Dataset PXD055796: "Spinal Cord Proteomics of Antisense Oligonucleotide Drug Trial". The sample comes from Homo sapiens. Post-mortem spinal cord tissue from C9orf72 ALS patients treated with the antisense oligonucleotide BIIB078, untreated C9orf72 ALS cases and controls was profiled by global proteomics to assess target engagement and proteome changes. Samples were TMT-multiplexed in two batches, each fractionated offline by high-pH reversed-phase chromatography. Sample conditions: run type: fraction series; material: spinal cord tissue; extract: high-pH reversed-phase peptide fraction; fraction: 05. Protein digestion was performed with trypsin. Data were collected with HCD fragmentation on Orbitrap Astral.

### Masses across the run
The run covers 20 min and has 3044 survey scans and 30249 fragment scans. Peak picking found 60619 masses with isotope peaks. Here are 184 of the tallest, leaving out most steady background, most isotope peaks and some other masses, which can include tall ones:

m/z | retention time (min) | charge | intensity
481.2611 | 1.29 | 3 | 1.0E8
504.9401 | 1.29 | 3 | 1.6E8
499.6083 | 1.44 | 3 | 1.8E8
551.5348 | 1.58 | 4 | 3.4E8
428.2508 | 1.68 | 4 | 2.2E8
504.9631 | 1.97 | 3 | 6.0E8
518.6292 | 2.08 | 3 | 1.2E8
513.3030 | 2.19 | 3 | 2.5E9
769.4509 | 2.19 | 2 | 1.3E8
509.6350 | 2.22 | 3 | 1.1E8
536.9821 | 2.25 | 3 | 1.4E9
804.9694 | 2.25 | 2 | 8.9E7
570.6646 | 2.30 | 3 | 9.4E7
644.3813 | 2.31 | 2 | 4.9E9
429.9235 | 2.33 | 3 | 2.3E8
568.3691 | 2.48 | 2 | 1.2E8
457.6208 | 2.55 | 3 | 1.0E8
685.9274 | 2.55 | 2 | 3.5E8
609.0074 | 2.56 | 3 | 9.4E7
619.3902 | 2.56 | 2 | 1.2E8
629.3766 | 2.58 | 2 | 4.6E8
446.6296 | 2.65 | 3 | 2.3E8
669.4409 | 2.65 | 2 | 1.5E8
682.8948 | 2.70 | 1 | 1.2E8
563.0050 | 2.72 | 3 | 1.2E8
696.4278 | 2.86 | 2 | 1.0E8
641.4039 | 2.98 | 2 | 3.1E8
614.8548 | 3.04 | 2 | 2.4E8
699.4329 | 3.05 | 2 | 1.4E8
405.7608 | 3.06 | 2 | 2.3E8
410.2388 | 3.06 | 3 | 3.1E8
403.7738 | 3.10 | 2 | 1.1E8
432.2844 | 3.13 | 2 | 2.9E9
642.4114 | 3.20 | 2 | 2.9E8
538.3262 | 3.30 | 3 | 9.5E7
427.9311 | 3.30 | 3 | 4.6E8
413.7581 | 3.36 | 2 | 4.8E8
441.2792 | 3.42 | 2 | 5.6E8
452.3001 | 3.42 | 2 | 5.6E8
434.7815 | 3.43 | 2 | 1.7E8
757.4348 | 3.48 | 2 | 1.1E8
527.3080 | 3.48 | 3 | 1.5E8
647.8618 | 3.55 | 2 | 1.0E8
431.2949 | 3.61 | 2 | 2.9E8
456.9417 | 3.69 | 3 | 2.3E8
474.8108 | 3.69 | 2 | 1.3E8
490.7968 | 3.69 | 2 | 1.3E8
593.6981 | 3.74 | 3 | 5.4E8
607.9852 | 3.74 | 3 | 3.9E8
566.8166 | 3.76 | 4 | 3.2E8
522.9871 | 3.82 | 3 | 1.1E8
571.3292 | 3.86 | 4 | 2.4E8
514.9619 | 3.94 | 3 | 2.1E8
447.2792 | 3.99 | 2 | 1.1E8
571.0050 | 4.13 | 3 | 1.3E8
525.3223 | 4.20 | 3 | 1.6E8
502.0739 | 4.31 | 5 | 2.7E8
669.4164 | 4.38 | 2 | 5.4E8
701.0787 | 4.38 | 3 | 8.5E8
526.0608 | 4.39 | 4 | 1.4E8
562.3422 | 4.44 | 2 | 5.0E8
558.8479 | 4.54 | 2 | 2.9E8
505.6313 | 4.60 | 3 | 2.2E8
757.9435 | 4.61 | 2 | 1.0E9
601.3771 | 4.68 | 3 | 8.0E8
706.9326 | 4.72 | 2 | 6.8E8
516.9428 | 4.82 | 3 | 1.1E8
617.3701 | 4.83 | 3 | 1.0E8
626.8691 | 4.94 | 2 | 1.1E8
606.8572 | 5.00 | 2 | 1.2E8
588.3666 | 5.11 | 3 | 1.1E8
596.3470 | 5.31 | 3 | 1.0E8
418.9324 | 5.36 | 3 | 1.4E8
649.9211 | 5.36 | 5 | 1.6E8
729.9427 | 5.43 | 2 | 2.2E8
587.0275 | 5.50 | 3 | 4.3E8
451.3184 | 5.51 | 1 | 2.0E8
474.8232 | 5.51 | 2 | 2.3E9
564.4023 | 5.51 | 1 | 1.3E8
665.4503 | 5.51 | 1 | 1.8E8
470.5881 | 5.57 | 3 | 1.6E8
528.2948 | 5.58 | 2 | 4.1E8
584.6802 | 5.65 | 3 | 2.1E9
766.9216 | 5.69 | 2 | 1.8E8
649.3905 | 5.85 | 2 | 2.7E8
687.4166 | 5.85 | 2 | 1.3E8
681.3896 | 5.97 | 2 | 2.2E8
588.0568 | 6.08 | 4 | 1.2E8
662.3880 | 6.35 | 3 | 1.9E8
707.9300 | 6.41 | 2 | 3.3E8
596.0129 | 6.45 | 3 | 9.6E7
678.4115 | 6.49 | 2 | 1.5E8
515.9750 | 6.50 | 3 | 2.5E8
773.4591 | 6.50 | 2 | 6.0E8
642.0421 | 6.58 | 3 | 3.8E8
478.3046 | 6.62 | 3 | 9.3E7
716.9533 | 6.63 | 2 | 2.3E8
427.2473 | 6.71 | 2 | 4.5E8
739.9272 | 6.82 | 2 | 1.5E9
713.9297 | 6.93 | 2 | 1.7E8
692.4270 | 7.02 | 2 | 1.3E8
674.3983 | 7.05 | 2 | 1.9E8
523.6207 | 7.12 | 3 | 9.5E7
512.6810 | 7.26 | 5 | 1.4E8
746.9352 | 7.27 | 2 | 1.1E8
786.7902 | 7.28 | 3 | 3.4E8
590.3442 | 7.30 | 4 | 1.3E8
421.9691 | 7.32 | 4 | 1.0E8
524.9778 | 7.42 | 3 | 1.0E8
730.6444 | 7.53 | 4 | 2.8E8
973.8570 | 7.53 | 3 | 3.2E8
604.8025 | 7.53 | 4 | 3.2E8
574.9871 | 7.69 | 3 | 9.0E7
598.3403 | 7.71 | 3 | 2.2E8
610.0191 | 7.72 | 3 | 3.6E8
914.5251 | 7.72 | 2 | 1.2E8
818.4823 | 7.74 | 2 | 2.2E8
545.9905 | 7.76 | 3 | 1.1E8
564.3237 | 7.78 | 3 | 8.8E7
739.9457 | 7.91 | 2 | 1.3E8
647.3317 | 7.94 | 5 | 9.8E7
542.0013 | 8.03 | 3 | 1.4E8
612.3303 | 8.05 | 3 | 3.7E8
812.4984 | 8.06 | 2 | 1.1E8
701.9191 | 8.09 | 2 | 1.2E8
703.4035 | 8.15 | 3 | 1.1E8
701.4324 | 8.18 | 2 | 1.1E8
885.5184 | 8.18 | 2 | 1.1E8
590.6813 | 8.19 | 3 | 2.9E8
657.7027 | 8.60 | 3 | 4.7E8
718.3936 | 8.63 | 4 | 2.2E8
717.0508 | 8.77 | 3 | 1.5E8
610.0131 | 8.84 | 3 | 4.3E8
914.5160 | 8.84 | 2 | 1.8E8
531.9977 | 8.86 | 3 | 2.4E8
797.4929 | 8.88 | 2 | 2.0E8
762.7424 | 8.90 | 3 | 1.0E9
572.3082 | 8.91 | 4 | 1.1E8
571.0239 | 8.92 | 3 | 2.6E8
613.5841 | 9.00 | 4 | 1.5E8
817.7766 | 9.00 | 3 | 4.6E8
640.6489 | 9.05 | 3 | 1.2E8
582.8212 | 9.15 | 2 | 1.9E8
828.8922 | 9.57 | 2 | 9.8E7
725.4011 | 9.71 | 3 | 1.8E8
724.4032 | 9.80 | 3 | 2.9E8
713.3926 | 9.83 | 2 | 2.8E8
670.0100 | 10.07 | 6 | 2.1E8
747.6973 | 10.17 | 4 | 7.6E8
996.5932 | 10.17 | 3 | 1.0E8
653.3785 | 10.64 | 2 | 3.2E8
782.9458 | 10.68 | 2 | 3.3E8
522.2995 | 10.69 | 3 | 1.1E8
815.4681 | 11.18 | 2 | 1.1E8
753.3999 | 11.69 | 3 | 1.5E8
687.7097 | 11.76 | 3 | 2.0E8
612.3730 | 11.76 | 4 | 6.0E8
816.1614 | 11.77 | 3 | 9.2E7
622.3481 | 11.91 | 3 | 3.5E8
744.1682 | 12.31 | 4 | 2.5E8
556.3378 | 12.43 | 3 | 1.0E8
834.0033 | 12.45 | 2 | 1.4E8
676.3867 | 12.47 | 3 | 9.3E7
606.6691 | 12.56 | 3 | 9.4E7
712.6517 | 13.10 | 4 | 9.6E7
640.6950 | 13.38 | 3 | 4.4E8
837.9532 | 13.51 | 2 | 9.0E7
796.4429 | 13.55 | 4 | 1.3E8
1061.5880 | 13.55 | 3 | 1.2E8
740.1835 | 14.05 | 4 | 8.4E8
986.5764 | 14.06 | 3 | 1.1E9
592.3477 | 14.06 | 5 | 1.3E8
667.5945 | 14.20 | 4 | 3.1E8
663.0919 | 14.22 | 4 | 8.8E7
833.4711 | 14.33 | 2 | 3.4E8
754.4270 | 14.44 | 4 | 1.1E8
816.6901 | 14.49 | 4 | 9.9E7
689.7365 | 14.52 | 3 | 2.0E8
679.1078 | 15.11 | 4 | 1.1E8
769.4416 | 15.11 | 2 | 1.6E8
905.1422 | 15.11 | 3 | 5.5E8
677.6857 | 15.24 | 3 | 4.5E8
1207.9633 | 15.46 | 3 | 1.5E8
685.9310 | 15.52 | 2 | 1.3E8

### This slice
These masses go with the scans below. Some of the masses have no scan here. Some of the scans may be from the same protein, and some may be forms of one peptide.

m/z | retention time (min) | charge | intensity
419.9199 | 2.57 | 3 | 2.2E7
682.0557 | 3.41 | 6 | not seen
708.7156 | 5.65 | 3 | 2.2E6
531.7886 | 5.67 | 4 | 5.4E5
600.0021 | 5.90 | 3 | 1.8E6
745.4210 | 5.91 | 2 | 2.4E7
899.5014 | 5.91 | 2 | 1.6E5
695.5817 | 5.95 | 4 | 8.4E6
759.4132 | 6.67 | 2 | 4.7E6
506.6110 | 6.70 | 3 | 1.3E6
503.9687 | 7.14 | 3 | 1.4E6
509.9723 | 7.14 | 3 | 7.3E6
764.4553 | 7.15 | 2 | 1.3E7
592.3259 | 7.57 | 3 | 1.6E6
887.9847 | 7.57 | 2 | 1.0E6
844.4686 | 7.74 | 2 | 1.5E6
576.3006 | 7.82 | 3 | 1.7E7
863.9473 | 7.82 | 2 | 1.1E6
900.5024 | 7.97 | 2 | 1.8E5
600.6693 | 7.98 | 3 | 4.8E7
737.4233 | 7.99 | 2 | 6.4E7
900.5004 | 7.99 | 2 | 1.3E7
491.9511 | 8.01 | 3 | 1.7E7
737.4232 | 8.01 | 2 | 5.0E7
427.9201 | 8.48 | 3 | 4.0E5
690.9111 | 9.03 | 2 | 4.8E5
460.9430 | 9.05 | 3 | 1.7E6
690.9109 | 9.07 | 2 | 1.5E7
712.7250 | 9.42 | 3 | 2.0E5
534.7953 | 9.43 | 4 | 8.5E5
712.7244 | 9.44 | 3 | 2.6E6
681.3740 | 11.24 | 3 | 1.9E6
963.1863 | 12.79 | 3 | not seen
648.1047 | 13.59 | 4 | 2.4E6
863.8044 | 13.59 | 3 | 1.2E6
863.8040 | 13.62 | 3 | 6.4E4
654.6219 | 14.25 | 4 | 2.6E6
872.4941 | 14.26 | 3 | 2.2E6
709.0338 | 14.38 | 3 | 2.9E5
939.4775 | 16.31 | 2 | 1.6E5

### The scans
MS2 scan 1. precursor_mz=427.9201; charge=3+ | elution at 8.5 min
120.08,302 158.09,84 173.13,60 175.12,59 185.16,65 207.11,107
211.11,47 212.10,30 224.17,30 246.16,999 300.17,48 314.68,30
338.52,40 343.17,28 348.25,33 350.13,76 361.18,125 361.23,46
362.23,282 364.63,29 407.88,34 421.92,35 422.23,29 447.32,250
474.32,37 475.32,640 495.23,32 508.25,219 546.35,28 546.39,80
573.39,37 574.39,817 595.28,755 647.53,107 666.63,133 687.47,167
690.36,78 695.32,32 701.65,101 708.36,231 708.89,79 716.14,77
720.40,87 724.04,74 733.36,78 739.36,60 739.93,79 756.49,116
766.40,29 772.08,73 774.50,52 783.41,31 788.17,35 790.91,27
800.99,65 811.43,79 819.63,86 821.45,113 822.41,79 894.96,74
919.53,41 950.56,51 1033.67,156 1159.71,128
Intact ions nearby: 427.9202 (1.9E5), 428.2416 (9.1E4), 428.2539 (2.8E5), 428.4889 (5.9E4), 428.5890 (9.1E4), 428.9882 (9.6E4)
Suggested sequence: (tmtpro)-GIVISFDAR
How sure: 0.99
Also possible: none
Protein: Phosphopentomutase (PGM2, Q96G03)
Fragment ions:
| m/z | ion |
|---|---|
| 120.08 | immonium F |
| 158.09 | y(1)-17 |
| 175.12 | y(1) |
| 246.16 | y(2) |
| 343.17 | y(3)-18 |
| 350.13 | internal SFD |
| 361.18 | y(3) |
| 362.23 | b(1) |
| 421.92 | prec-18(3+) |
| 447.32 | a(2) |
| 475.32 | b(2) |
| 508.25 | y(4) |
| 546.39 | a(3) |
| 574.39 | b(3) |
| 595.28 | y(5) |
| 687.47 | b(4) |
| 690.36 | y(6)-18 |
| 708.36 | y(6) |
| 756.49 | b(5)-18 |
| 774.50 | b(5) |

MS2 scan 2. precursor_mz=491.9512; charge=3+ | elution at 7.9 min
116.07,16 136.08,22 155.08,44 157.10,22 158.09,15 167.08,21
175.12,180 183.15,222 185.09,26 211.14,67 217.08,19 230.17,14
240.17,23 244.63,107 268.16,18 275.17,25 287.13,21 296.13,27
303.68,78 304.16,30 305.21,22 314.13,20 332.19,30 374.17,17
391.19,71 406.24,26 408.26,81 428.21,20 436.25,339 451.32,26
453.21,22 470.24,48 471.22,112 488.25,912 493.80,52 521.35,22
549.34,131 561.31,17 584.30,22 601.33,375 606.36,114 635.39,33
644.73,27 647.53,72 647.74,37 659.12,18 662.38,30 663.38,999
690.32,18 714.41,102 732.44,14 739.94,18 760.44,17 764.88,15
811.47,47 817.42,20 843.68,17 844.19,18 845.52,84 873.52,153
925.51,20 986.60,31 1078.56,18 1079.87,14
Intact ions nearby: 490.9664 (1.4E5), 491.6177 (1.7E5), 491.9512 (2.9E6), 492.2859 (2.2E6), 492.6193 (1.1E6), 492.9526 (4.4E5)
Suggested sequence: (tmtpro)-MIGGPILPSER
How sure: 0.99
Also possible: none
Protein: Alpha-aminoadipic semialdehyde dehydrogenase (ALDH7A1, P49419)
Fragment ions:
| m/z | ion |
|---|---|
| 155.08 | internal GP |
| 157.10 | internal PS-28 |
| 158.09 | y(1)-17 |
| 167.08 | internal PS-18 |
| 175.12 | y(1) |
| 183.15 | internal PI-28 |
| 185.09 | internal PS |
| 211.14 | internal PI |
| 217.08 | internal SE |
| 244.63 | y(4)(2+) |
| 268.16 | internal GPI |
| 287.13 | y(2)-17 |
| 296.13 | internal PSE-18 |
| 304.16 | y(2) |
| 305.21 | tag ion |
| 314.13 | internal PSE |
| 374.17 | y(3)-17 |
| 391.19 | y(3) |
| 406.24 | y(7)(2+) |
| 408.26 | a(1) |
| 436.25 | b(1) |
| 470.24 | y(4)-18 |
| 471.22 | y(4)-17 |
| 488.25 | y(4) |
| 521.35 | a(2) |
| 549.34 | b(2) |
| 584.30 | y(5)-17 |
| 601.33 | y(5) |
| 606.36 | b(3) |
| 635.39 | a(4) |
| 663.38 | b(4) |
| 714.41 | y(6) |
| 732.44 | a(5) |
| 760.44 | b(5) |
| 811.47 | y(7) |
| 845.52 | a(6) |
| 873.52 | b(6) |
| 925.51 | y(9) |
| 986.60 | b(7) |

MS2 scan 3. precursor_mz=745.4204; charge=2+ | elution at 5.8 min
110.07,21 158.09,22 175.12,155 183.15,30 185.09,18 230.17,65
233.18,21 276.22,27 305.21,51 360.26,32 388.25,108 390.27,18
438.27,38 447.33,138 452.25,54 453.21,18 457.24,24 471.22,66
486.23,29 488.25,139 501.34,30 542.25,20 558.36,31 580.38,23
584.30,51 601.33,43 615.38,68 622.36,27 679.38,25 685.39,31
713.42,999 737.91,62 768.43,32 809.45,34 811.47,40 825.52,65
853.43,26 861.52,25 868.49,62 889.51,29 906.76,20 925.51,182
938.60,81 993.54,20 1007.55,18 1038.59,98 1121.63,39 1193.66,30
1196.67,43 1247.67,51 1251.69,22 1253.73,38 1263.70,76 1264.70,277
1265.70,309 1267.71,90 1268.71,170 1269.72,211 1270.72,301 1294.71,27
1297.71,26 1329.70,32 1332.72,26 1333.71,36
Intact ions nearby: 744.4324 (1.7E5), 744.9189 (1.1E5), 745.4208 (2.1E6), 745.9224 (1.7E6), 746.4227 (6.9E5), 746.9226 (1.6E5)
Compared with scan 2, this peptide measures about 15.99 Da heavier. Recurring here: scan 2's y(1), y(4), y(5), y(7) and y(9). Moved by the same mass: scan 2's b(1) to 452.25, b(3) to 622.36, b(4) to 679.38, b(6) to 889.51.
Suggested sequence: (tmtpro)-M(ox)IGGPILPSER
How sure: 0.99
Also possible: none
Protein: Alpha-aminoadipic semialdehyde dehydrogenase (ALDH7A1, P49419)
Fragment ions:
| m/z | ion |
|---|---|
| 158.09 | y(1)-17 |
| 175.12 | y(1) |
| 305.21 | tag ion |
| 452.25 | b(1) |
| 471.22 | y(4)-17 |
| 488.25 | y(4) |
| 501.34 | b(2)-64 |
| 558.36 | b(3)-64 |
| 584.30 | y(5)-17 |
| 601.33 | y(5) |
| 615.38 | b(4)-64 |
| 622.36 | b(3) |
| 679.38 | b(4) |
| 713.42 | prec-64(2+) |
| 811.47 | y(7) |
| 825.52 | b(6)-64 |
| 861.52 | a(6) |
| 868.49 | y(8) |
| 889.51 | b(6) |
| 925.51 | y(9) |
| 938.60 | b(7)-64 |
| 1038.59 | y(10) |
| 1297.71 | b(10)-18 |

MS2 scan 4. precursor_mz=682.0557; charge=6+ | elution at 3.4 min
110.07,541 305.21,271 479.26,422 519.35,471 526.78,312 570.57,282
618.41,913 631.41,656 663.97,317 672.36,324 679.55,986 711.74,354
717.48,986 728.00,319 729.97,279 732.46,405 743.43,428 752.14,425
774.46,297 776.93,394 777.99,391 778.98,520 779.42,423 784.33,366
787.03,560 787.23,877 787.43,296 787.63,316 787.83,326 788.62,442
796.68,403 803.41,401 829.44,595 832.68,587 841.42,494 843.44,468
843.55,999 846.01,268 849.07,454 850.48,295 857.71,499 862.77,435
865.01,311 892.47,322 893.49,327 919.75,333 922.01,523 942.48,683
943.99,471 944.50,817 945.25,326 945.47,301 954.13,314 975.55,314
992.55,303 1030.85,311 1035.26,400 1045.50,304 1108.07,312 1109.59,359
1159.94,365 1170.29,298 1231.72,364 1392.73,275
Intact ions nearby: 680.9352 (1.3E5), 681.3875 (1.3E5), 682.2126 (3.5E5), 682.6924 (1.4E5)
Suggested sequence: unknown

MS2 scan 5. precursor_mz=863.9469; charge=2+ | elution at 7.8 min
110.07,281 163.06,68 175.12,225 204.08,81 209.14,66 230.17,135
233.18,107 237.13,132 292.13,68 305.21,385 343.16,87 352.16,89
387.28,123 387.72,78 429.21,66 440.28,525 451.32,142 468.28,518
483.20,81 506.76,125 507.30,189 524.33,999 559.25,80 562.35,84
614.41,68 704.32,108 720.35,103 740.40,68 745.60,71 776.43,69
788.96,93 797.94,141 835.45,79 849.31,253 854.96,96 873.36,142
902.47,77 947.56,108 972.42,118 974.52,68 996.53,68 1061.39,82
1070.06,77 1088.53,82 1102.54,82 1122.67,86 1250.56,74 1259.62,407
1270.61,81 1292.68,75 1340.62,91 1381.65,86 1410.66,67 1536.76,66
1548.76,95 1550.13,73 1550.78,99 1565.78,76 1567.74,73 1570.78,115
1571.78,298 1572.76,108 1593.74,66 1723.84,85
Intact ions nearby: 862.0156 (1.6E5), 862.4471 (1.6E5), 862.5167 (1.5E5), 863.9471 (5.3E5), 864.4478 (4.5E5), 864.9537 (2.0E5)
Suggested sequence: (tmtpro)-YPGSTFMDHVLR
How sure: 0.99
Also possible: none
Protein: ATP-citrate synthase (ACLY, P53396)
Fragment ions:
| m/z | ion |
|---|---|
| 110.07 | immonium H |
| 175.12 | y(1) |
| 209.14 | internal HV-28 |
| 237.13 | internal HV |
| 305.21 | tag ion |
| 343.16 | internal PGST |
| 352.16 | internal DHV |
| 387.28 | y(3) |
| 440.28 | a(1) |
| 468.28 | b(1) |
| 483.20 | internal MDHV |
| 507.30 | y(4)-17 |
| 524.33 | y(4) |
| 720.35 | b(10)(2+) |
| 854.96 | prec-18(2+) |
| 1088.53 | b(7) |
| 1259.62 | y(11) |
| 1340.62 | b(9) |

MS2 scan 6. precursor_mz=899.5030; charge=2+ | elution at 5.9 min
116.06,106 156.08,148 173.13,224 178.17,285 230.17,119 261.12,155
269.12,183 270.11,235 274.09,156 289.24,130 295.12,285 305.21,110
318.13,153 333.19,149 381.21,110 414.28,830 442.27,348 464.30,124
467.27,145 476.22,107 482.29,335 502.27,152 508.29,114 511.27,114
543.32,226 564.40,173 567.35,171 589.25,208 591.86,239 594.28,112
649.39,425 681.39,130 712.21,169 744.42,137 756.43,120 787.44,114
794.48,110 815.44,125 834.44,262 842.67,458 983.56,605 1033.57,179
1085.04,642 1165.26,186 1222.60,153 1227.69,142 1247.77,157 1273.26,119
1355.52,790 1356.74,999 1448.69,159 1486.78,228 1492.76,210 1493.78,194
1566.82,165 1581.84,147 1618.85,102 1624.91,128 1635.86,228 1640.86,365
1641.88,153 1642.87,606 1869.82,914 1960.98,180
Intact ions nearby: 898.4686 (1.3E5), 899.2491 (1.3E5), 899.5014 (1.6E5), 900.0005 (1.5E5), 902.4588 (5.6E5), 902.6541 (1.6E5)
Suggested sequence: (tmtpro)-HEMLPASLIQAQR
How sure: 0.90
Also possible: none
Protein: 6-phosphogluconate dehydrogenase, decarboxylating (PGD, P52209)
Fragment ions:
| m/z | ion |
|---|---|
| 305.21 | tag ion |
| 414.28 | a(1) |
| 442.27 | b(1) |
| 502.27 | y(4) |
| 543.32 | a(2) |
| 815.44 | b(4) |
| 983.56 | y(9) |
| 1227.69 | y(11) |
| 1356.74 | y(12) |

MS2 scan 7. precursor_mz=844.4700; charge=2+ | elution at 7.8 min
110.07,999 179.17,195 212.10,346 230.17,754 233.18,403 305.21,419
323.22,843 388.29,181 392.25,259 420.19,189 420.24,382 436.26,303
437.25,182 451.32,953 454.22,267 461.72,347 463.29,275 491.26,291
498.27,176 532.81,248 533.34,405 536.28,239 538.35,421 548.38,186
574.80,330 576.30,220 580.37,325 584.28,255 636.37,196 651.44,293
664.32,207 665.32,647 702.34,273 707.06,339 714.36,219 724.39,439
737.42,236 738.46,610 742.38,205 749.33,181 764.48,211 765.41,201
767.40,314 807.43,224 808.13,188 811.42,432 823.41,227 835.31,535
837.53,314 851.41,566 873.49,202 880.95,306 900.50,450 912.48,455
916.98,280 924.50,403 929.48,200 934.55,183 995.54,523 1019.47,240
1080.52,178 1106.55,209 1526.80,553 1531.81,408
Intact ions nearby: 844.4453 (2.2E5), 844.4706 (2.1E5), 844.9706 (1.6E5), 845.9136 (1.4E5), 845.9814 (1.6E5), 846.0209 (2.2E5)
Suggested sequence: (tmtpro)-C(cam)AEWVSLSK(tmtpro)
How sure: 0.99
Also possible: none
Protein: ATP synthase peripheral stalk subunit d, mitochondrial (ATP5PD, O75947)
Fragment ions:
| m/z | ion |
|---|---|
| 305.21 | tag ion |
| 437.25 | a(1) |
| 451.32 | y(1) |
| 536.28 | b(2) |
| 538.35 | y(2) |
| 651.44 | y(3) |
| 665.32 | b(3) |
| 738.46 | y(4) |
| 823.41 | a(4) |
| 837.53 | y(5) |
| 851.41 | b(4) |
| 1019.47 | b(6)-18 |

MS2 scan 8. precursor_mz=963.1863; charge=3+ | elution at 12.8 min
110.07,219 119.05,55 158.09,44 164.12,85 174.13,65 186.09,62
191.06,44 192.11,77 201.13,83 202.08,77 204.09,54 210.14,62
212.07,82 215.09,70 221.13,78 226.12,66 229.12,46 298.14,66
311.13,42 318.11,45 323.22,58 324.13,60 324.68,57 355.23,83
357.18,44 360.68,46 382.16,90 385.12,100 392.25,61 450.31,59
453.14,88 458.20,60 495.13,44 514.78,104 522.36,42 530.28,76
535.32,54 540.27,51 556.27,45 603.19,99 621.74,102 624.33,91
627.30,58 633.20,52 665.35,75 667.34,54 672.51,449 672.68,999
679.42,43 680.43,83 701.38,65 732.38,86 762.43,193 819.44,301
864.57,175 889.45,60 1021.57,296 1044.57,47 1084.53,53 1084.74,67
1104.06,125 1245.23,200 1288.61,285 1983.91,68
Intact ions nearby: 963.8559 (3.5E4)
Suggested sequence: (tmtpro)-ATDAVGPQLSLANC(cam)YEVLSAAK(tmtpro) selected as M+1
How sure: 0.60
Also possible: none
Protein: Kelch repeat and BTB domain-containing protein 11 (KBTBD11, O94819), if the peptide is right
Fragment ions:
| m/z | ion |
|---|---|
| 522.36 | y(2) |
| 680.43 | y(4) |
| 762.43 | b(5) |
| 819.44 | b(6) |
| 1044.57 | b(8) |

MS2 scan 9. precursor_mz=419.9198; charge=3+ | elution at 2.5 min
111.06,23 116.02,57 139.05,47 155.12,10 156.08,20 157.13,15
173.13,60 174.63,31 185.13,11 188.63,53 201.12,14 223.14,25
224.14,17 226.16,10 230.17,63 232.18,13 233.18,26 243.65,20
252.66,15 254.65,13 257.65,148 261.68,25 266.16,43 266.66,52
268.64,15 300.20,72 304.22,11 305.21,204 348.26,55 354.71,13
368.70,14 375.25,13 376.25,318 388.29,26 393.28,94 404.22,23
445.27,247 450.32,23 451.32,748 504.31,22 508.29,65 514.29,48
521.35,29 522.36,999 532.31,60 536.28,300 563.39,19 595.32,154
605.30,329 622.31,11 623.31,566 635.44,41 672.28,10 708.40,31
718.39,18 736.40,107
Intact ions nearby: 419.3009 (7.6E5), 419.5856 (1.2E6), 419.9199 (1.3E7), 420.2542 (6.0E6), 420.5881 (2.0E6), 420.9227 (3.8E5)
Suggested sequence: none found

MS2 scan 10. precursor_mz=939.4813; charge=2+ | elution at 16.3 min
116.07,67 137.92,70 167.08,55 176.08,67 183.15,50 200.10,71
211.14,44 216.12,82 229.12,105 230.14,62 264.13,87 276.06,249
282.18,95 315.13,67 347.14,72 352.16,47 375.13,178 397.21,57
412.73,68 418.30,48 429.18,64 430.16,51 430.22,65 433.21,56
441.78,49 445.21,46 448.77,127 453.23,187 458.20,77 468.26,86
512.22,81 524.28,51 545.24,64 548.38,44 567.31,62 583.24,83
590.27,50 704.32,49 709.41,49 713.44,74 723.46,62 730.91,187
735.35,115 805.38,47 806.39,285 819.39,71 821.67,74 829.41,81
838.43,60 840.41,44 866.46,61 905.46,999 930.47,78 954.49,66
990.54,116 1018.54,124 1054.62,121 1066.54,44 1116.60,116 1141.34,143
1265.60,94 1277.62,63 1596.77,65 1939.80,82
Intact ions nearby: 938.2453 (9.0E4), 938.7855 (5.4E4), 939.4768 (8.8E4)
Suggested sequence: not identified

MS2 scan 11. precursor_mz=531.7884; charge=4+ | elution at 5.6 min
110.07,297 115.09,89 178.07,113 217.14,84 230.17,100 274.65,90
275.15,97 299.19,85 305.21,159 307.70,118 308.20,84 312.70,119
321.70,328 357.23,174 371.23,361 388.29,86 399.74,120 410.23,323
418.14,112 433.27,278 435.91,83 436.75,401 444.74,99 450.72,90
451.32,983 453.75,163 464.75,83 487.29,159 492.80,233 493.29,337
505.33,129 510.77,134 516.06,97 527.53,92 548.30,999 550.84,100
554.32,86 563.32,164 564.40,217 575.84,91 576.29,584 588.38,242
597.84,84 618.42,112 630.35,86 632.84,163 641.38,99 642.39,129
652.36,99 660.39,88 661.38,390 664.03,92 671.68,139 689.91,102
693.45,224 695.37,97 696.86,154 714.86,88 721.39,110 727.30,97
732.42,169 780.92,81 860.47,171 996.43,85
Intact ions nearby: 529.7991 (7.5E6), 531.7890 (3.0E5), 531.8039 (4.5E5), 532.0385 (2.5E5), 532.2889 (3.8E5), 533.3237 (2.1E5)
Suggested sequence: (tmtpro)-QDLAQLMNSSGSHK(tmtpro)
How sure: 0.99
Also possible: none
Protein: COP9 signalosome complex subunit 4 (COPS4, Q9BT78)
Fragment ions:
| m/z | ion |
|---|---|
| 110.07 | immonium H |
| 305.21 | tag ion |
| 410.23 | y(5)(2+) |
| 433.27 | b(1) |
| 444.74 | y(6)-18(2+) |
| 451.32 | y(1) |
| 453.75 | y(6)(2+) |
| 510.77 | y(7)(2+) |
| 527.53 | prec-17(4+) |
| 548.30 | b(2) |
| 576.29 | y(8)(2+) |
| 588.38 | y(2) |
| 632.84 | y(9)(2+) |
| 661.38 | b(3) |
| 696.86 | y(10)(2+) |
| 732.42 | b(4) |
| 860.47 | b(5) |

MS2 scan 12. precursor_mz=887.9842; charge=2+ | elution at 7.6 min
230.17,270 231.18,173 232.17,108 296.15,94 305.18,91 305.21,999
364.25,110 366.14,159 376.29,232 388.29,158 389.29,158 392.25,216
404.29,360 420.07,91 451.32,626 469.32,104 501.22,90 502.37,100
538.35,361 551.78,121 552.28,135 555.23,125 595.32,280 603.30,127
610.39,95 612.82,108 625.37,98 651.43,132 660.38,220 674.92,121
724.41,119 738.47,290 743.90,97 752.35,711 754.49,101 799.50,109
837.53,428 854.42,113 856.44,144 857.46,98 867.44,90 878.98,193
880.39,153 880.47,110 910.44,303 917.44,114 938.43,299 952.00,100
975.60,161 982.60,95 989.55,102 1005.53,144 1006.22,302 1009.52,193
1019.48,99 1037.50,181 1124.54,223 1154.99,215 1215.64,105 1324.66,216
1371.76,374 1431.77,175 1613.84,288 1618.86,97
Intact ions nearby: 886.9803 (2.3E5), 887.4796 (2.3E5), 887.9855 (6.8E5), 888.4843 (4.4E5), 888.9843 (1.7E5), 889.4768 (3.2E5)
Against scan 7, this peptide measures about 87.03 Da heavier. Shared peaks include scan 7's y(1), y(2), y(3), y(4) and y(5). Shifted by that mass: scan 7's b(3) to 752.35 (b(4) here), b(4) to 938.43 (b(5) here).
Suggested sequence: (tmtpro)-SC(cam)AEWVSLSK(tmtpro)
How sure: 0.99
Also possible: none
Protein: ATP synthase peripheral stalk subunit d, mitochondrial (ATP5PD, O75947)
Fragment ions:
| m/z | ion |
|---|---|
| 305.21 | tag ion |
| 364.25 | a(1) |
| 392.25 | b(1) |
| 451.32 | y(1) |
| 538.35 | y(2) |
| 552.28 | b(2) |
| 595.32 | a(3) |
| 651.43 | y(3) |
| 738.47 | y(4) |
| 752.35 | b(4) |
| 837.53 | y(5) |
| 878.98 | prec-18(2+) |
| 910.44 | a(5) |
| 938.43 | b(5) |
| 1019.48 | b(6)-18 |
| 1037.50 | b(6) |
| 1324.66 | b(9) |

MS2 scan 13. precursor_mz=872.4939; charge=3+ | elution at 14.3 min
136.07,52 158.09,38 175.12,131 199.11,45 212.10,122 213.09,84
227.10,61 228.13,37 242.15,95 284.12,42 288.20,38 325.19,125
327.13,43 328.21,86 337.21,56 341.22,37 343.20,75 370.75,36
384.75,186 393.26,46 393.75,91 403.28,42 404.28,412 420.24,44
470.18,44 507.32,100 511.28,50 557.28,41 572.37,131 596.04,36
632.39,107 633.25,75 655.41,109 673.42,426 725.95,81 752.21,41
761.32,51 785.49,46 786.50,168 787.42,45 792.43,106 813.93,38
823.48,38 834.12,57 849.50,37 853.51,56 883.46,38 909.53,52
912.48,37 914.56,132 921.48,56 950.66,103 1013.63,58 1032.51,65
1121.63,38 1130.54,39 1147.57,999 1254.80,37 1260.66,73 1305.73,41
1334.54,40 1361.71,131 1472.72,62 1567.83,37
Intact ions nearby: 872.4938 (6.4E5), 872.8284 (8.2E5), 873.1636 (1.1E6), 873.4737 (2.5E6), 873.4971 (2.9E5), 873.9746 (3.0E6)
Suggested sequence: (tmtpro)-VPATLQVLQTLPEENYQVLR
How sure: 0.99
Also possible: none
Protein: Rho GTPase-activating protein 1 (ARHGAP1, Q07960)
Fragment ions:
| m/z | ion |
|---|---|
| 136.07 | immonium Y |
| 158.09 | y(1)-17 |
| 175.12 | y(1) |
| 199.11 | internal PE-28 |
| 227.10 | internal PE |
| 228.13 | internal QV |
| 242.15 | internal LQ |
| 288.20 | y(2) |
| 325.19 | internal TLQ-18 |
| 341.22 | internal LQV |
| 343.20 | internal TLQ |
| 404.28 | b(1) |
| 470.18 | internal PEEN |
| 511.28 | internal PATLQ |
| 572.37 | b(3) |
| 633.25 | internal PEENY |
| 655.41 | b(4)-18 |
| 673.42 | b(4) |
| 786.50 | b(5) |
| 792.43 | y(6) |
| 914.56 | b(6) |
| 921.48 | y(7) |
| 1013.63 | b(7) |
| 1032.51 | y(8)-18 |
| 1130.54 | y(9)-17 |
| 1147.57 | y(9) |
| 1260.66 | y(10) |
| 1361.71 | y(11) |
| 1472.72 | y(12)-17 |

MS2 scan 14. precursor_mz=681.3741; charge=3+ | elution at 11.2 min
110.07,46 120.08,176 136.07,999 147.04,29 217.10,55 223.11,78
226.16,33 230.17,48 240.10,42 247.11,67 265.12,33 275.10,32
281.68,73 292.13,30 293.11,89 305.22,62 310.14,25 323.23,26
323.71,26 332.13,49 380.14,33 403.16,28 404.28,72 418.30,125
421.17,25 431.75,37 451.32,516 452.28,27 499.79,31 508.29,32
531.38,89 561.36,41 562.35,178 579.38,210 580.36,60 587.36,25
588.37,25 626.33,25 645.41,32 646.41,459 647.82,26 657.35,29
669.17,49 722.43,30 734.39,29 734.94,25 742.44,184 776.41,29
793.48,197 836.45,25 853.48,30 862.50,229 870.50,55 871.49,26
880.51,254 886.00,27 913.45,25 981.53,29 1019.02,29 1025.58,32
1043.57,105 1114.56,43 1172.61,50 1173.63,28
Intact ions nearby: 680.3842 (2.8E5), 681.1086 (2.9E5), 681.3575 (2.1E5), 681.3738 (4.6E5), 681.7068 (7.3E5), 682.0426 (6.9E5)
Suggested sequence: (tmtpro)-LLDFSYEQYQK(tmtpro)
How sure: 0.99
Also possible: none
Protein: BOS complex subunit NCLN (NCLN, Q969V3)
Fragment ions:
| m/z | ion |
|---|---|
| 120.08 | immonium F |
| 136.07 | immonium Y |
| 226.16 | y(1)(2+) |
| 265.12 | internal YE-28 |
| 275.10 | internal YE-18 |
| 281.68 | y(2)-17(2+) |
| 292.13 | internal QY |
| 293.11 | internal YE |
| 305.22 | tag ion |
| 380.14 | internal SYE |
| 403.16 | internal YEQ-18 |
| 418.30 | b(1) |
| 421.17 | internal YEQ |
| 451.32 | y(1) |
| 531.38 | b(2) |
| 561.36 | y(2)-18 |
| 562.35 | y(2)-17 |
| 579.38 | y(2) |
| 646.41 | b(3) |
| 742.44 | y(3) |
| 793.48 | b(4) |
| 853.48 | y(4)-17 |
| 862.50 | b(5)-18 |
| 870.50 | y(4) |
| 880.51 | b(5) |
| 981.53 | y(5)-18 |
| 1043.57 | b(6) |
| 1172.61 | b(7) |

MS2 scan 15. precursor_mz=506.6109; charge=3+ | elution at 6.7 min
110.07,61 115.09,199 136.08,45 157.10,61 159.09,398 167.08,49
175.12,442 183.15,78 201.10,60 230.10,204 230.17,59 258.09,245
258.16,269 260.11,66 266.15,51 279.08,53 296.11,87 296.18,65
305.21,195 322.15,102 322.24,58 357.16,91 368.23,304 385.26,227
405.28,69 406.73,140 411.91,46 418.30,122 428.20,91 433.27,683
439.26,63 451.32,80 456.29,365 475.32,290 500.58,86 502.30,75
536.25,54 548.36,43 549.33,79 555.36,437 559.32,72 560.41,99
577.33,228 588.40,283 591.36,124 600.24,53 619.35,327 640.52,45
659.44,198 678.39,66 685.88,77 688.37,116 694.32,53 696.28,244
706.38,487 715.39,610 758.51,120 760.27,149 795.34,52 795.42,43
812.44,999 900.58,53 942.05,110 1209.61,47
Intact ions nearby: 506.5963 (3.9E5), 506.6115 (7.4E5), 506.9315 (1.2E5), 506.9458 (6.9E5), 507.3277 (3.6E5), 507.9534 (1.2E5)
Suggested sequence: (tmtpro)-QWSPC(cam)VAPLR
How sure: 0.99
Also possible: none
Protein: Kelch repeat and BTB domain-containing protein 11 (KBTBD11, O94819)
Fragment ions:
| m/z | ion |
|---|---|
| 159.09 | immonium W |
| 175.12 | y(1) |
| 230.10 | internal PC(cam)-28 |
| 258.09 | internal PC(cam) |
| 260.11 | internal C(cam)V |
| 305.21 | tag ion |
| 357.16 | internal PC(cam)V |
| 368.23 | y(3)-17 |
| 385.26 | y(3) |
| 405.28 | a(1) |
| 406.73 | y(7)(2+) |
| 428.20 | internal PC(cam)VA |
| 433.27 | b(1) |
| 439.26 | y(4)-17 |
| 456.29 | y(4) |
| 555.36 | y(5) |
| 591.36 | a(2) |
| 619.35 | b(2) |
| 678.39 | a(3) |
| 688.37 | b(3)-18 |
| 706.38 | b(3) |
| 715.39 | y(6) |
| 795.42 | y(7)-17 |
| 812.44 | y(7) |

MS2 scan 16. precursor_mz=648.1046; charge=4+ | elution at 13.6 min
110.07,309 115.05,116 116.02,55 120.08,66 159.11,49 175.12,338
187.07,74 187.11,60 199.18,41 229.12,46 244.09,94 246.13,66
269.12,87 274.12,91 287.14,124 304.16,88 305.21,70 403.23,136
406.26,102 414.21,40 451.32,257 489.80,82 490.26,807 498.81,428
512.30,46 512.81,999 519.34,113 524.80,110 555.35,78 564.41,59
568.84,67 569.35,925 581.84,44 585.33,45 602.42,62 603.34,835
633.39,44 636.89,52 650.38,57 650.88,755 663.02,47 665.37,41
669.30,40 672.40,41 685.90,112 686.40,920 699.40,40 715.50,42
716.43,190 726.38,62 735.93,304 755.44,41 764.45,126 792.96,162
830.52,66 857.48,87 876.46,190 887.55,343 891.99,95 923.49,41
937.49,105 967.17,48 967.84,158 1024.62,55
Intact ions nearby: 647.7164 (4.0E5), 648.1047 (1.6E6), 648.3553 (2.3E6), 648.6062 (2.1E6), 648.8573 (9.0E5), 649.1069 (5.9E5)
Suggested sequence: (tmtpro)-LLALDGHLYAVGGEC(cam)LLSVER
How sure: 0.99
Also possible: none
Protein: Kelch repeat and BTB domain-containing protein 11 (KBTBD11, O94819)
Fragment ions:
| m/z | ion |
|---|---|
| 110.07 | immonium H |
| 115.05 | internal GG |
| 159.11 | internal SV-28 |
| 175.12 | y(1) |
| 187.07 | internal GE |
| 187.11 | internal SV |
| 229.12 | internal LD |
| 244.09 | internal GGE |
| 274.12 | internal C(cam)L |
| 287.14 | y(2)-17 |
| 304.16 | y(2) |
| 305.21 | tag ion |
| 403.23 | y(3) |
| 490.26 | y(4) |
| 512.81 | b(7)(2+) |
| 569.35 | b(8)(2+) |
| 585.33 | y(5)-18 |
| 602.42 | b(3) |
| 603.34 | y(5) |
| 650.88 | b(9)(2+) |
| 686.40 | b(10)(2+) |
| 699.40 | y(6)-17 |
| 715.50 | b(4) |
| 716.43 | y(6) |
| 735.93 | b(11)(2+) |
| 755.44 | b(12)-18(2+) |
| 764.45 | b(12)(2+) |
| 792.96 | b(13)(2+) |
| 830.52 | b(5) |
| 857.48 | b(14)(2+) |
| 876.46 | y(7) |
| 887.55 | b(6) |
| 937.49 | b(15)(2+) |

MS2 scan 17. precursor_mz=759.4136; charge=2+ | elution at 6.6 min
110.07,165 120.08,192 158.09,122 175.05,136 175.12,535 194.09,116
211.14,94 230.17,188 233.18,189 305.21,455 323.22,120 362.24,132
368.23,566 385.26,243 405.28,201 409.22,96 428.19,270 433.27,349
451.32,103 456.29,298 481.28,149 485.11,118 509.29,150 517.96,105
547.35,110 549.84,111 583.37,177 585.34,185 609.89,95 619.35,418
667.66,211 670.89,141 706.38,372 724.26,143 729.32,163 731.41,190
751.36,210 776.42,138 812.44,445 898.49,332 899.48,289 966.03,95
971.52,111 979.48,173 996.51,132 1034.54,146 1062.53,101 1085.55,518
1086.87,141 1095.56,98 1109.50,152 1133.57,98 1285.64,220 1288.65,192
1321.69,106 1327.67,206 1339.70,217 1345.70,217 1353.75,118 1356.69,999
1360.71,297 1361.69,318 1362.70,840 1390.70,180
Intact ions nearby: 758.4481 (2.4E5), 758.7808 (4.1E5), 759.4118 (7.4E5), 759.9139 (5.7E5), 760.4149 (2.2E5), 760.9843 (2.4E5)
The same neutral mass as scan 15, at another charge and at about the same time. Shared peaks include that scan's b(1), b(2), b(3), y(1), y(3), y(4) and y(7).
Suggested sequence: (tmtpro)-QWSPC(cam)VAPLR
How sure: 0.99
Also possible: none
Protein: Kelch repeat and BTB domain-containing protein 11 (KBTBD11, O94819)
Fragment ions:
| m/z | ion |
|---|---|
| 158.09 | y(1)-17 |
| 175.12 | y(1) |
| 305.21 | tag ion |
| 368.23 | y(3)-17 |
| 385.26 | y(3) |
| 405.28 | a(1) |
| 428.19 | internal PC(cam)VA |
| 433.27 | b(1) |
| 456.29 | y(4) |
| 619.35 | b(2) |
| 706.38 | b(3) |
| 812.44 | y(7) |
| 899.48 | y(8) |
| 1034.54 | a(6) |
| 1062.53 | b(6) |
| 1085.55 | y(9) |
| 1133.57 | b(7) |

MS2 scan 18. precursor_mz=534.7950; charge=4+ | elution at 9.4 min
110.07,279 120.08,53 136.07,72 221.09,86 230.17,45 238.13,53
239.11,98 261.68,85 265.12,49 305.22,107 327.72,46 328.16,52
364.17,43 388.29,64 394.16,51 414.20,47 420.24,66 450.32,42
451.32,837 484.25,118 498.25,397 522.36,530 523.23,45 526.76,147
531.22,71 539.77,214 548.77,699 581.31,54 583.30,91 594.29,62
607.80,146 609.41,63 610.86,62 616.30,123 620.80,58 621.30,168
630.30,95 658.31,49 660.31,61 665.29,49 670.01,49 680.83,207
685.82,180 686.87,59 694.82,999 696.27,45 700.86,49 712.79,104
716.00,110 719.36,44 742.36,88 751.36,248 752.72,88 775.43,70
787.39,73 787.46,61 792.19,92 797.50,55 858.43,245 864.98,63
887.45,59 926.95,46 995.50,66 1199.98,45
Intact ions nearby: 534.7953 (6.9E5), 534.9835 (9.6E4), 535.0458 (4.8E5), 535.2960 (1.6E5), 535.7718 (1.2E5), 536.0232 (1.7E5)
Suggested sequence: (tmtpro)-DYFGAHTYELLAK(tmtpro)
How sure: 0.99
Also possible: none
Protein: 6-phosphogluconate dehydrogenase, decarboxylating (PGD, P52209)
Fragment ions:
| m/z | ion |
|---|---|
| 110.07 | immonium H |
| 120.08 | immonium F |
| 136.07 | immonium Y |
| 239.11 | internal HT |
| 261.68 | y(2)(2+) |
| 265.12 | internal TY |
| 305.22 | tag ion |
| 394.16 | internal TYE |
| 420.24 | b(1) |
| 451.32 | y(1) |
| 498.25 | b(6)(2+) |
| 522.36 | y(2) |
| 531.22 | internal HTYE |
| 539.77 | b(7)-18(2+) |
| 548.77 | b(7)(2+) |
| 583.30 | b(2) |
| 621.30 | b(8)-18(2+) |
| 630.30 | b(8)(2+) |
| 685.82 | b(9)-18(2+) |
| 694.82 | b(9)(2+) |
| 742.36 | b(10)-18(2+) |
| 751.36 | b(10)(2+) |
| 787.39 | b(4) |
| 858.43 | b(5) |
| 995.50 | b(6) |

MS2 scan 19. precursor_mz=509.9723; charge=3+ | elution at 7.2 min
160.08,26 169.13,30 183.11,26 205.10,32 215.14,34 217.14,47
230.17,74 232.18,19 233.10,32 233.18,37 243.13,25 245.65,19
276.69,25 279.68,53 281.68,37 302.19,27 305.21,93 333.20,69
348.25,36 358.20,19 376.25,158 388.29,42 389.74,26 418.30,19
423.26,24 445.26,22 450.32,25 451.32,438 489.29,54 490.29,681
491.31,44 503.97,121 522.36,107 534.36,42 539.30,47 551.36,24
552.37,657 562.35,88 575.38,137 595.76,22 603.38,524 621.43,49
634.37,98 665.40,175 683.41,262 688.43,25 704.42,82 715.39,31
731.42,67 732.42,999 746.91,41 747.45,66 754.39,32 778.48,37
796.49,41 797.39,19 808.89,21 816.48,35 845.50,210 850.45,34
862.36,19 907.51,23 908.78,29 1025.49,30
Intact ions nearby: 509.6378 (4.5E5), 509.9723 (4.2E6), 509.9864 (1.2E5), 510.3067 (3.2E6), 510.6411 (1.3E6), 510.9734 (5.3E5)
Suggested sequence: (tmtpro)-ANLEIMTK(tmtpro)
How sure: 0.99
Also possible: none
Protein: HLA class II histocompatibility antigen, DR alpha chain (HLA-DRA, P01903)
Fragment ions:
| m/z | ion |
|---|---|
| 205.10 | internal MT-28 |
| 215.14 | internal LE-28 |
| 233.10 | internal MT |
| 243.13 | internal LE |
| 276.69 | y(2)(2+) |
| 305.21 | tag ion |
| 333.20 | y(3)-18(2+) |
| 348.25 | a(1) |
| 376.25 | b(1) |
| 389.74 | y(4)-18(2+) |
| 451.32 | y(1) |
| 490.29 | b(2) |
| 503.97 | prec-18(3+) |
| 534.36 | y(2)-18 |
| 552.37 | y(2) |
| 575.38 | a(3) |
| 603.38 | b(3) |
| 665.40 | y(3)-18 |
| 683.41 | y(3) |
| 704.42 | a(4) |
| 715.39 | b(4)-17 |
| 732.42 | b(4) |
| 778.48 | y(4)-18 |
| 796.49 | y(4) |
| 845.50 | b(5) |

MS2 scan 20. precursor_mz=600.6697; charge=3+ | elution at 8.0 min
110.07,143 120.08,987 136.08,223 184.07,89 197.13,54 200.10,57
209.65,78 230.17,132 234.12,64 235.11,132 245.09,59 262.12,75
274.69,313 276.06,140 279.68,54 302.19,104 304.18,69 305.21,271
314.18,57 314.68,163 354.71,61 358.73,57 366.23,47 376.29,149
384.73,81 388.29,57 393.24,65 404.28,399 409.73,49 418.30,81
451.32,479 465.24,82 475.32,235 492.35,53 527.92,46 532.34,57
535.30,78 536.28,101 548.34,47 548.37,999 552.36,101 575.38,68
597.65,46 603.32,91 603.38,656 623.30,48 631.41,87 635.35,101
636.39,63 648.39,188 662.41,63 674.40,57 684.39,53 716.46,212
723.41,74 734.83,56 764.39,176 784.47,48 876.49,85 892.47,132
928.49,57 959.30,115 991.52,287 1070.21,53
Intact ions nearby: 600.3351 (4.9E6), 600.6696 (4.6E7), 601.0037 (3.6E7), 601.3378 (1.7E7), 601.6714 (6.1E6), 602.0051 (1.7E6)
Suggested sequence: (tmtpro)-VAQLC(cam)DFNPK(tmtpro)
How sure: 0.99
Also possible: none
Protein: Clathrin light chain B (CLTB, P09497)
Fragment ions:
| m/z | ion |
|---|---|
| 120.08 | immonium F |
| 200.10 | internal AQ |
| 234.12 | internal FN-28 |
| 262.12 | internal FN |
| 274.69 | y(2)(2+) |
| 276.06 | internal C(cam)D |
| 305.21 | tag ion |
| 376.29 | a(1) |
| 404.28 | b(1) |
| 451.32 | y(1) |
| 475.32 | b(2) |
| 548.37 | y(2) |
| 575.38 | a(3) |
| 603.38 | b(3) |
| 662.41 | y(3) |
| 716.46 | b(4) |
| 876.49 | b(5) |
| 991.52 | b(6) |

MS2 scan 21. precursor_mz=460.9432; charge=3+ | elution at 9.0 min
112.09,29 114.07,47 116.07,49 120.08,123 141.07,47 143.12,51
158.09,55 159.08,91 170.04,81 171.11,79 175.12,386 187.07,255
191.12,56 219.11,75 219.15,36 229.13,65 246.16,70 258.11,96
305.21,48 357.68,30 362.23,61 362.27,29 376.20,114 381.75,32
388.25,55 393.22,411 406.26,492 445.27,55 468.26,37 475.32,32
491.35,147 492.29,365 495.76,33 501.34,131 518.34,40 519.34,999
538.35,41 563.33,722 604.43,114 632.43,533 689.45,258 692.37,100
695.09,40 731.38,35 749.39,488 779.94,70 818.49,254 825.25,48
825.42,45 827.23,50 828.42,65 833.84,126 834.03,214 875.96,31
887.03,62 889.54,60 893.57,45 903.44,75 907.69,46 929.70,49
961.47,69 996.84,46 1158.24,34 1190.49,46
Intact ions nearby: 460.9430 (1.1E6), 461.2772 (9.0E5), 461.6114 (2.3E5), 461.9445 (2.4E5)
Suggested sequence: (tmtpro)-TLIGEAVFAR
How sure: 0.99
Also possible: none
Protein: 6-phosphogluconate dehydrogenase, decarboxylating (PGD, P52209)
Fragment ions:
| m/z | ion |
|---|---|
| 112.09 | immonium R-17 |
| 120.08 | immonium F |
| 143.12 | internal IG-28 |
| 158.09 | y(1)-17 |
| 159.08 | internal GE-28 |
| 171.11 | internal IG |
| 175.12 | y(1) |
| 187.07 | internal GE |
| 191.12 | internal FA-28 |
| 219.11 | internal FA |
| 229.13 | y(2)-17 |
| 246.16 | y(2) |
| 258.11 | internal GEA |
| 305.21 | tag ion |
| 376.20 | y(3)-17 |
| 393.22 | y(3) |
| 406.26 | b(1) |
| 491.35 | a(2) |
| 492.29 | y(4) |
| 501.34 | b(2)-18 |
| 519.34 | b(2) |
| 563.33 | y(5) |
| 604.43 | a(3) |
| 632.43 | b(3) |
| 689.45 | b(4) |
| 692.37 | y(6) |
| 731.38 | y(7)-18 |
| 749.39 | y(7) |
| 818.49 | b(5) |
| 889.54 | b(6) |

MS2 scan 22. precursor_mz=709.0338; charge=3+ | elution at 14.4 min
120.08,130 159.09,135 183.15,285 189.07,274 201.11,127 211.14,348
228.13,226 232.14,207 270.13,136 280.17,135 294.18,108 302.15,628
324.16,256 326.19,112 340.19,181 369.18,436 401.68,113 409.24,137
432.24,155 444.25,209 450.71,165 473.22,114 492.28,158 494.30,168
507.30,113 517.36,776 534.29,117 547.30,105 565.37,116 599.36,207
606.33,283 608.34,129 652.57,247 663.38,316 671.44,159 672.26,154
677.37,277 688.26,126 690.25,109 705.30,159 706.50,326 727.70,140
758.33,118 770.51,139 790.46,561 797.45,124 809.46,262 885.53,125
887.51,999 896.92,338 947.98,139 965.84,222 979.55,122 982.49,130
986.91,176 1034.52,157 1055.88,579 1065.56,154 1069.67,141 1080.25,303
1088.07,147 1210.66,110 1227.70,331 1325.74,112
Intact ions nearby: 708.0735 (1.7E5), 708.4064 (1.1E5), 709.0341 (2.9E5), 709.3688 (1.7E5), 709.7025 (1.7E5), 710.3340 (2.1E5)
Suggested sequence: unidentified

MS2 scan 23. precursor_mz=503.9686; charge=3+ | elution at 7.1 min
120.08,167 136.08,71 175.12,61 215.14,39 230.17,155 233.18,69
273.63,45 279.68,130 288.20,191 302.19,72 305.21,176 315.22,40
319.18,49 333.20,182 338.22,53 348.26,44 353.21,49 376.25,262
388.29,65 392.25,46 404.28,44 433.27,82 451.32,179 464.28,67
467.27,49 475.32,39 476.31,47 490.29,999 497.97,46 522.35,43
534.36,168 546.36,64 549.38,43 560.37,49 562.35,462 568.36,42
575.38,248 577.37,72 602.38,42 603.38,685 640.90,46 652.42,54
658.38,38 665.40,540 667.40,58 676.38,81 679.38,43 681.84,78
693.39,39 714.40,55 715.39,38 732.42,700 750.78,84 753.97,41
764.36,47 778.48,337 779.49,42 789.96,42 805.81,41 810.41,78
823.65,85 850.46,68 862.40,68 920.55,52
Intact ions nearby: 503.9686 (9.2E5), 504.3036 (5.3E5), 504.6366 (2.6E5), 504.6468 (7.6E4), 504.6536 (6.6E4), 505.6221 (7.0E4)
Compared with scan 19, the neutral mass is about 18.01 Da lighter. Recurring here: that scan's b(1), b(2), b(3), b(4) and y(1). Shifted by that mass: scan 19's y(2) to 534.36, y(3) to 665.40, y(4) to 778.48.
Suggested sequence: (tmtpro)-ANLEIMT(-h2o)K(tmtpro)
How sure: 0.90
Also possible: none
Protein: HLA class II histocompatibility antigen, DR alpha chain (HLA-DRA, P01903)
Fragment ions:
| m/z | ion |
|---|---|
| 305.21 | tag ion |
| 333.20 | y(3)(2+) |
| 348.26 | a(1) |
| 376.25 | b(1) |
| 451.32 | y(1) |
| 490.29 | b(2) |
| 534.36 | y(2) |
| 575.38 | a(3) |
| 603.38 | b(3) |
| 665.40 | y(3) |
| 715.39 | b(4)-17 |
| 732.42 | b(4) |
| 778.48 | y(4) |

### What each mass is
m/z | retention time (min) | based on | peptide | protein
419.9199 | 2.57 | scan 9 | not assigned | -
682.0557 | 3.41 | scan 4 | not assigned | -
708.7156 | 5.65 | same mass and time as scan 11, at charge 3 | (tmtpro)-QDLAQLMNSSGSHK(tmtpro) | COPS4
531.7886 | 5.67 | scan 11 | (tmtpro)-QDLAQLMNSSGSHK(tmtpro) | COPS4
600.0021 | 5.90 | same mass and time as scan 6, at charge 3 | (tmtpro)-HEMLPASLIQAQR | PGD
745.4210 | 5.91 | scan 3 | (tmtpro)-M(ox)IGGPILPSER | ALDH7A1
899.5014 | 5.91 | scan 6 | (tmtpro)-HEMLPASLIQAQR | PGD
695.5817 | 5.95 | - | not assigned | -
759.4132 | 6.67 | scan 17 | (tmtpro)-QWSPC(cam)VAPLR | KBTBD11
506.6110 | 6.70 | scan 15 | (tmtpro)-QWSPC(cam)VAPLR | KBTBD11
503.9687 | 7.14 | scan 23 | (tmtpro)-ANLEIMT(-h2o)K(tmtpro) | HLA-DRA
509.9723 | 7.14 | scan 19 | (tmtpro)-ANLEIMTK(tmtpro) | HLA-DRA
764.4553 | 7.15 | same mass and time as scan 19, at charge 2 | (tmtpro)-ANLEIMTK(tmtpro) | HLA-DRA
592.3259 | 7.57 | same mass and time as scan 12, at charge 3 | (tmtpro)-SC(cam)AEWVSLSK(tmtpro) | ATP5PD
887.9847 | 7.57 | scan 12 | (tmtpro)-SC(cam)AEWVSLSK(tmtpro) | ATP5PD
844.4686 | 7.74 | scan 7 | (tmtpro)-C(cam)AEWVSLSK(tmtpro) | ATP5PD
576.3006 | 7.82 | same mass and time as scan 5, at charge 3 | (tmtpro)-YPGSTFMDHVLR | ACLY
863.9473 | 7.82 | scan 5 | (tmtpro)-YPGSTFMDHVLR | ACLY
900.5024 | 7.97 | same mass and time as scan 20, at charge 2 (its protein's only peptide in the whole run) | (tmtpro)-VAQLC(cam)DFNPK(tmtpro) | CLTB (rests on one peptide)
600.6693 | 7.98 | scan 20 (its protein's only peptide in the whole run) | (tmtpro)-VAQLC(cam)DFNPK(tmtpro) | CLTB (rests on one peptide)
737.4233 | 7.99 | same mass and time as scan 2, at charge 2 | (tmtpro)-MIGGPILPSER | ALDH7A1
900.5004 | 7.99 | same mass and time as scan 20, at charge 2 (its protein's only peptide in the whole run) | (tmtpro)-VAQLC(cam)DFNPK(tmtpro) | CLTB (rests on one peptide)
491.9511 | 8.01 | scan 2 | (tmtpro)-MIGGPILPSER | ALDH7A1
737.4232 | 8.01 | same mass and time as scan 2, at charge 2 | (tmtpro)-MIGGPILPSER | ALDH7A1
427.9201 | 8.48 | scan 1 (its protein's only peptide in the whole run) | (tmtpro)-GIVISFDAR | PGM2 (rests on one peptide)
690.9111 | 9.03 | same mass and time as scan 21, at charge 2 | (tmtpro)-TLIGEAVFAR | PGD
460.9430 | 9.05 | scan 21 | (tmtpro)-TLIGEAVFAR | PGD
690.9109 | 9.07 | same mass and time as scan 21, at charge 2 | (tmtpro)-TLIGEAVFAR | PGD
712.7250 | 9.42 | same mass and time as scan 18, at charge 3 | (tmtpro)-DYFGAHTYELLAK(tmtpro) | PGD
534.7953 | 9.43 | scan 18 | (tmtpro)-DYFGAHTYELLAK(tmtpro) | PGD
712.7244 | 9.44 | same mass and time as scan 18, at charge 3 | (tmtpro)-DYFGAHTYELLAK(tmtpro) | PGD
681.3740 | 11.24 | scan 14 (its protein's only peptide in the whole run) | (tmtpro)-LLDFSYEQYQK(tmtpro) | NCLN (rests on one peptide)
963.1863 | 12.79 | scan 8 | (tmtpro)-ATDAVGPQLSLANC(cam)YEVLSAAK(tmtpro) selected as M+1 (uncertain) | KBTBD11, if the peptide is right
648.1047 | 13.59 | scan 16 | (tmtpro)-LLALDGHLYAVGGEC(cam)LLSVER | KBTBD11
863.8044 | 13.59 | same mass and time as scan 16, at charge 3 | (tmtpro)-LLALDGHLYAVGGEC(cam)LLSVER | KBTBD11
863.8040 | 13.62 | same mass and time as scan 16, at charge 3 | (tmtpro)-LLALDGHLYAVGGEC(cam)LLSVER | KBTBD11
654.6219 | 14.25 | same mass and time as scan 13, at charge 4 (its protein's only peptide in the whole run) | (tmtpro)-VPATLQVLQTLPEENYQVLR | ARHGAP1 (rests on one peptide)
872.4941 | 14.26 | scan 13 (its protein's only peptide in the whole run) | (tmtpro)-VPATLQVLQTLPEENYQVLR | ARHGAP1 (rests on one peptide)
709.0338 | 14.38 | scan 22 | not assigned | -
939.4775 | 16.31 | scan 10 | not assigned | -

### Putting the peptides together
- Scans 6, 18 and 21: 3 peptides of 6-phosphogluconate dehydrogenase, decarboxylating (PGD, P52209). These scans cover residues 279-288 and 435-460 of its 483 residues.
- Scans 7 and 12: 2 peptides of ATP synthase peripheral stalk subunit d, mitochondrial (ATP5PD, O75947). These scans cover residues 100-109 of its 161 residues.
- Scans 15, 16 and 17: 2 peptides of Kelch repeat and BTB domain-containing protein 11 (KBTBD11, O94819). These scans cover residues 407-427 and 533-542 of its 623 residues. Scan 8 may belong here too.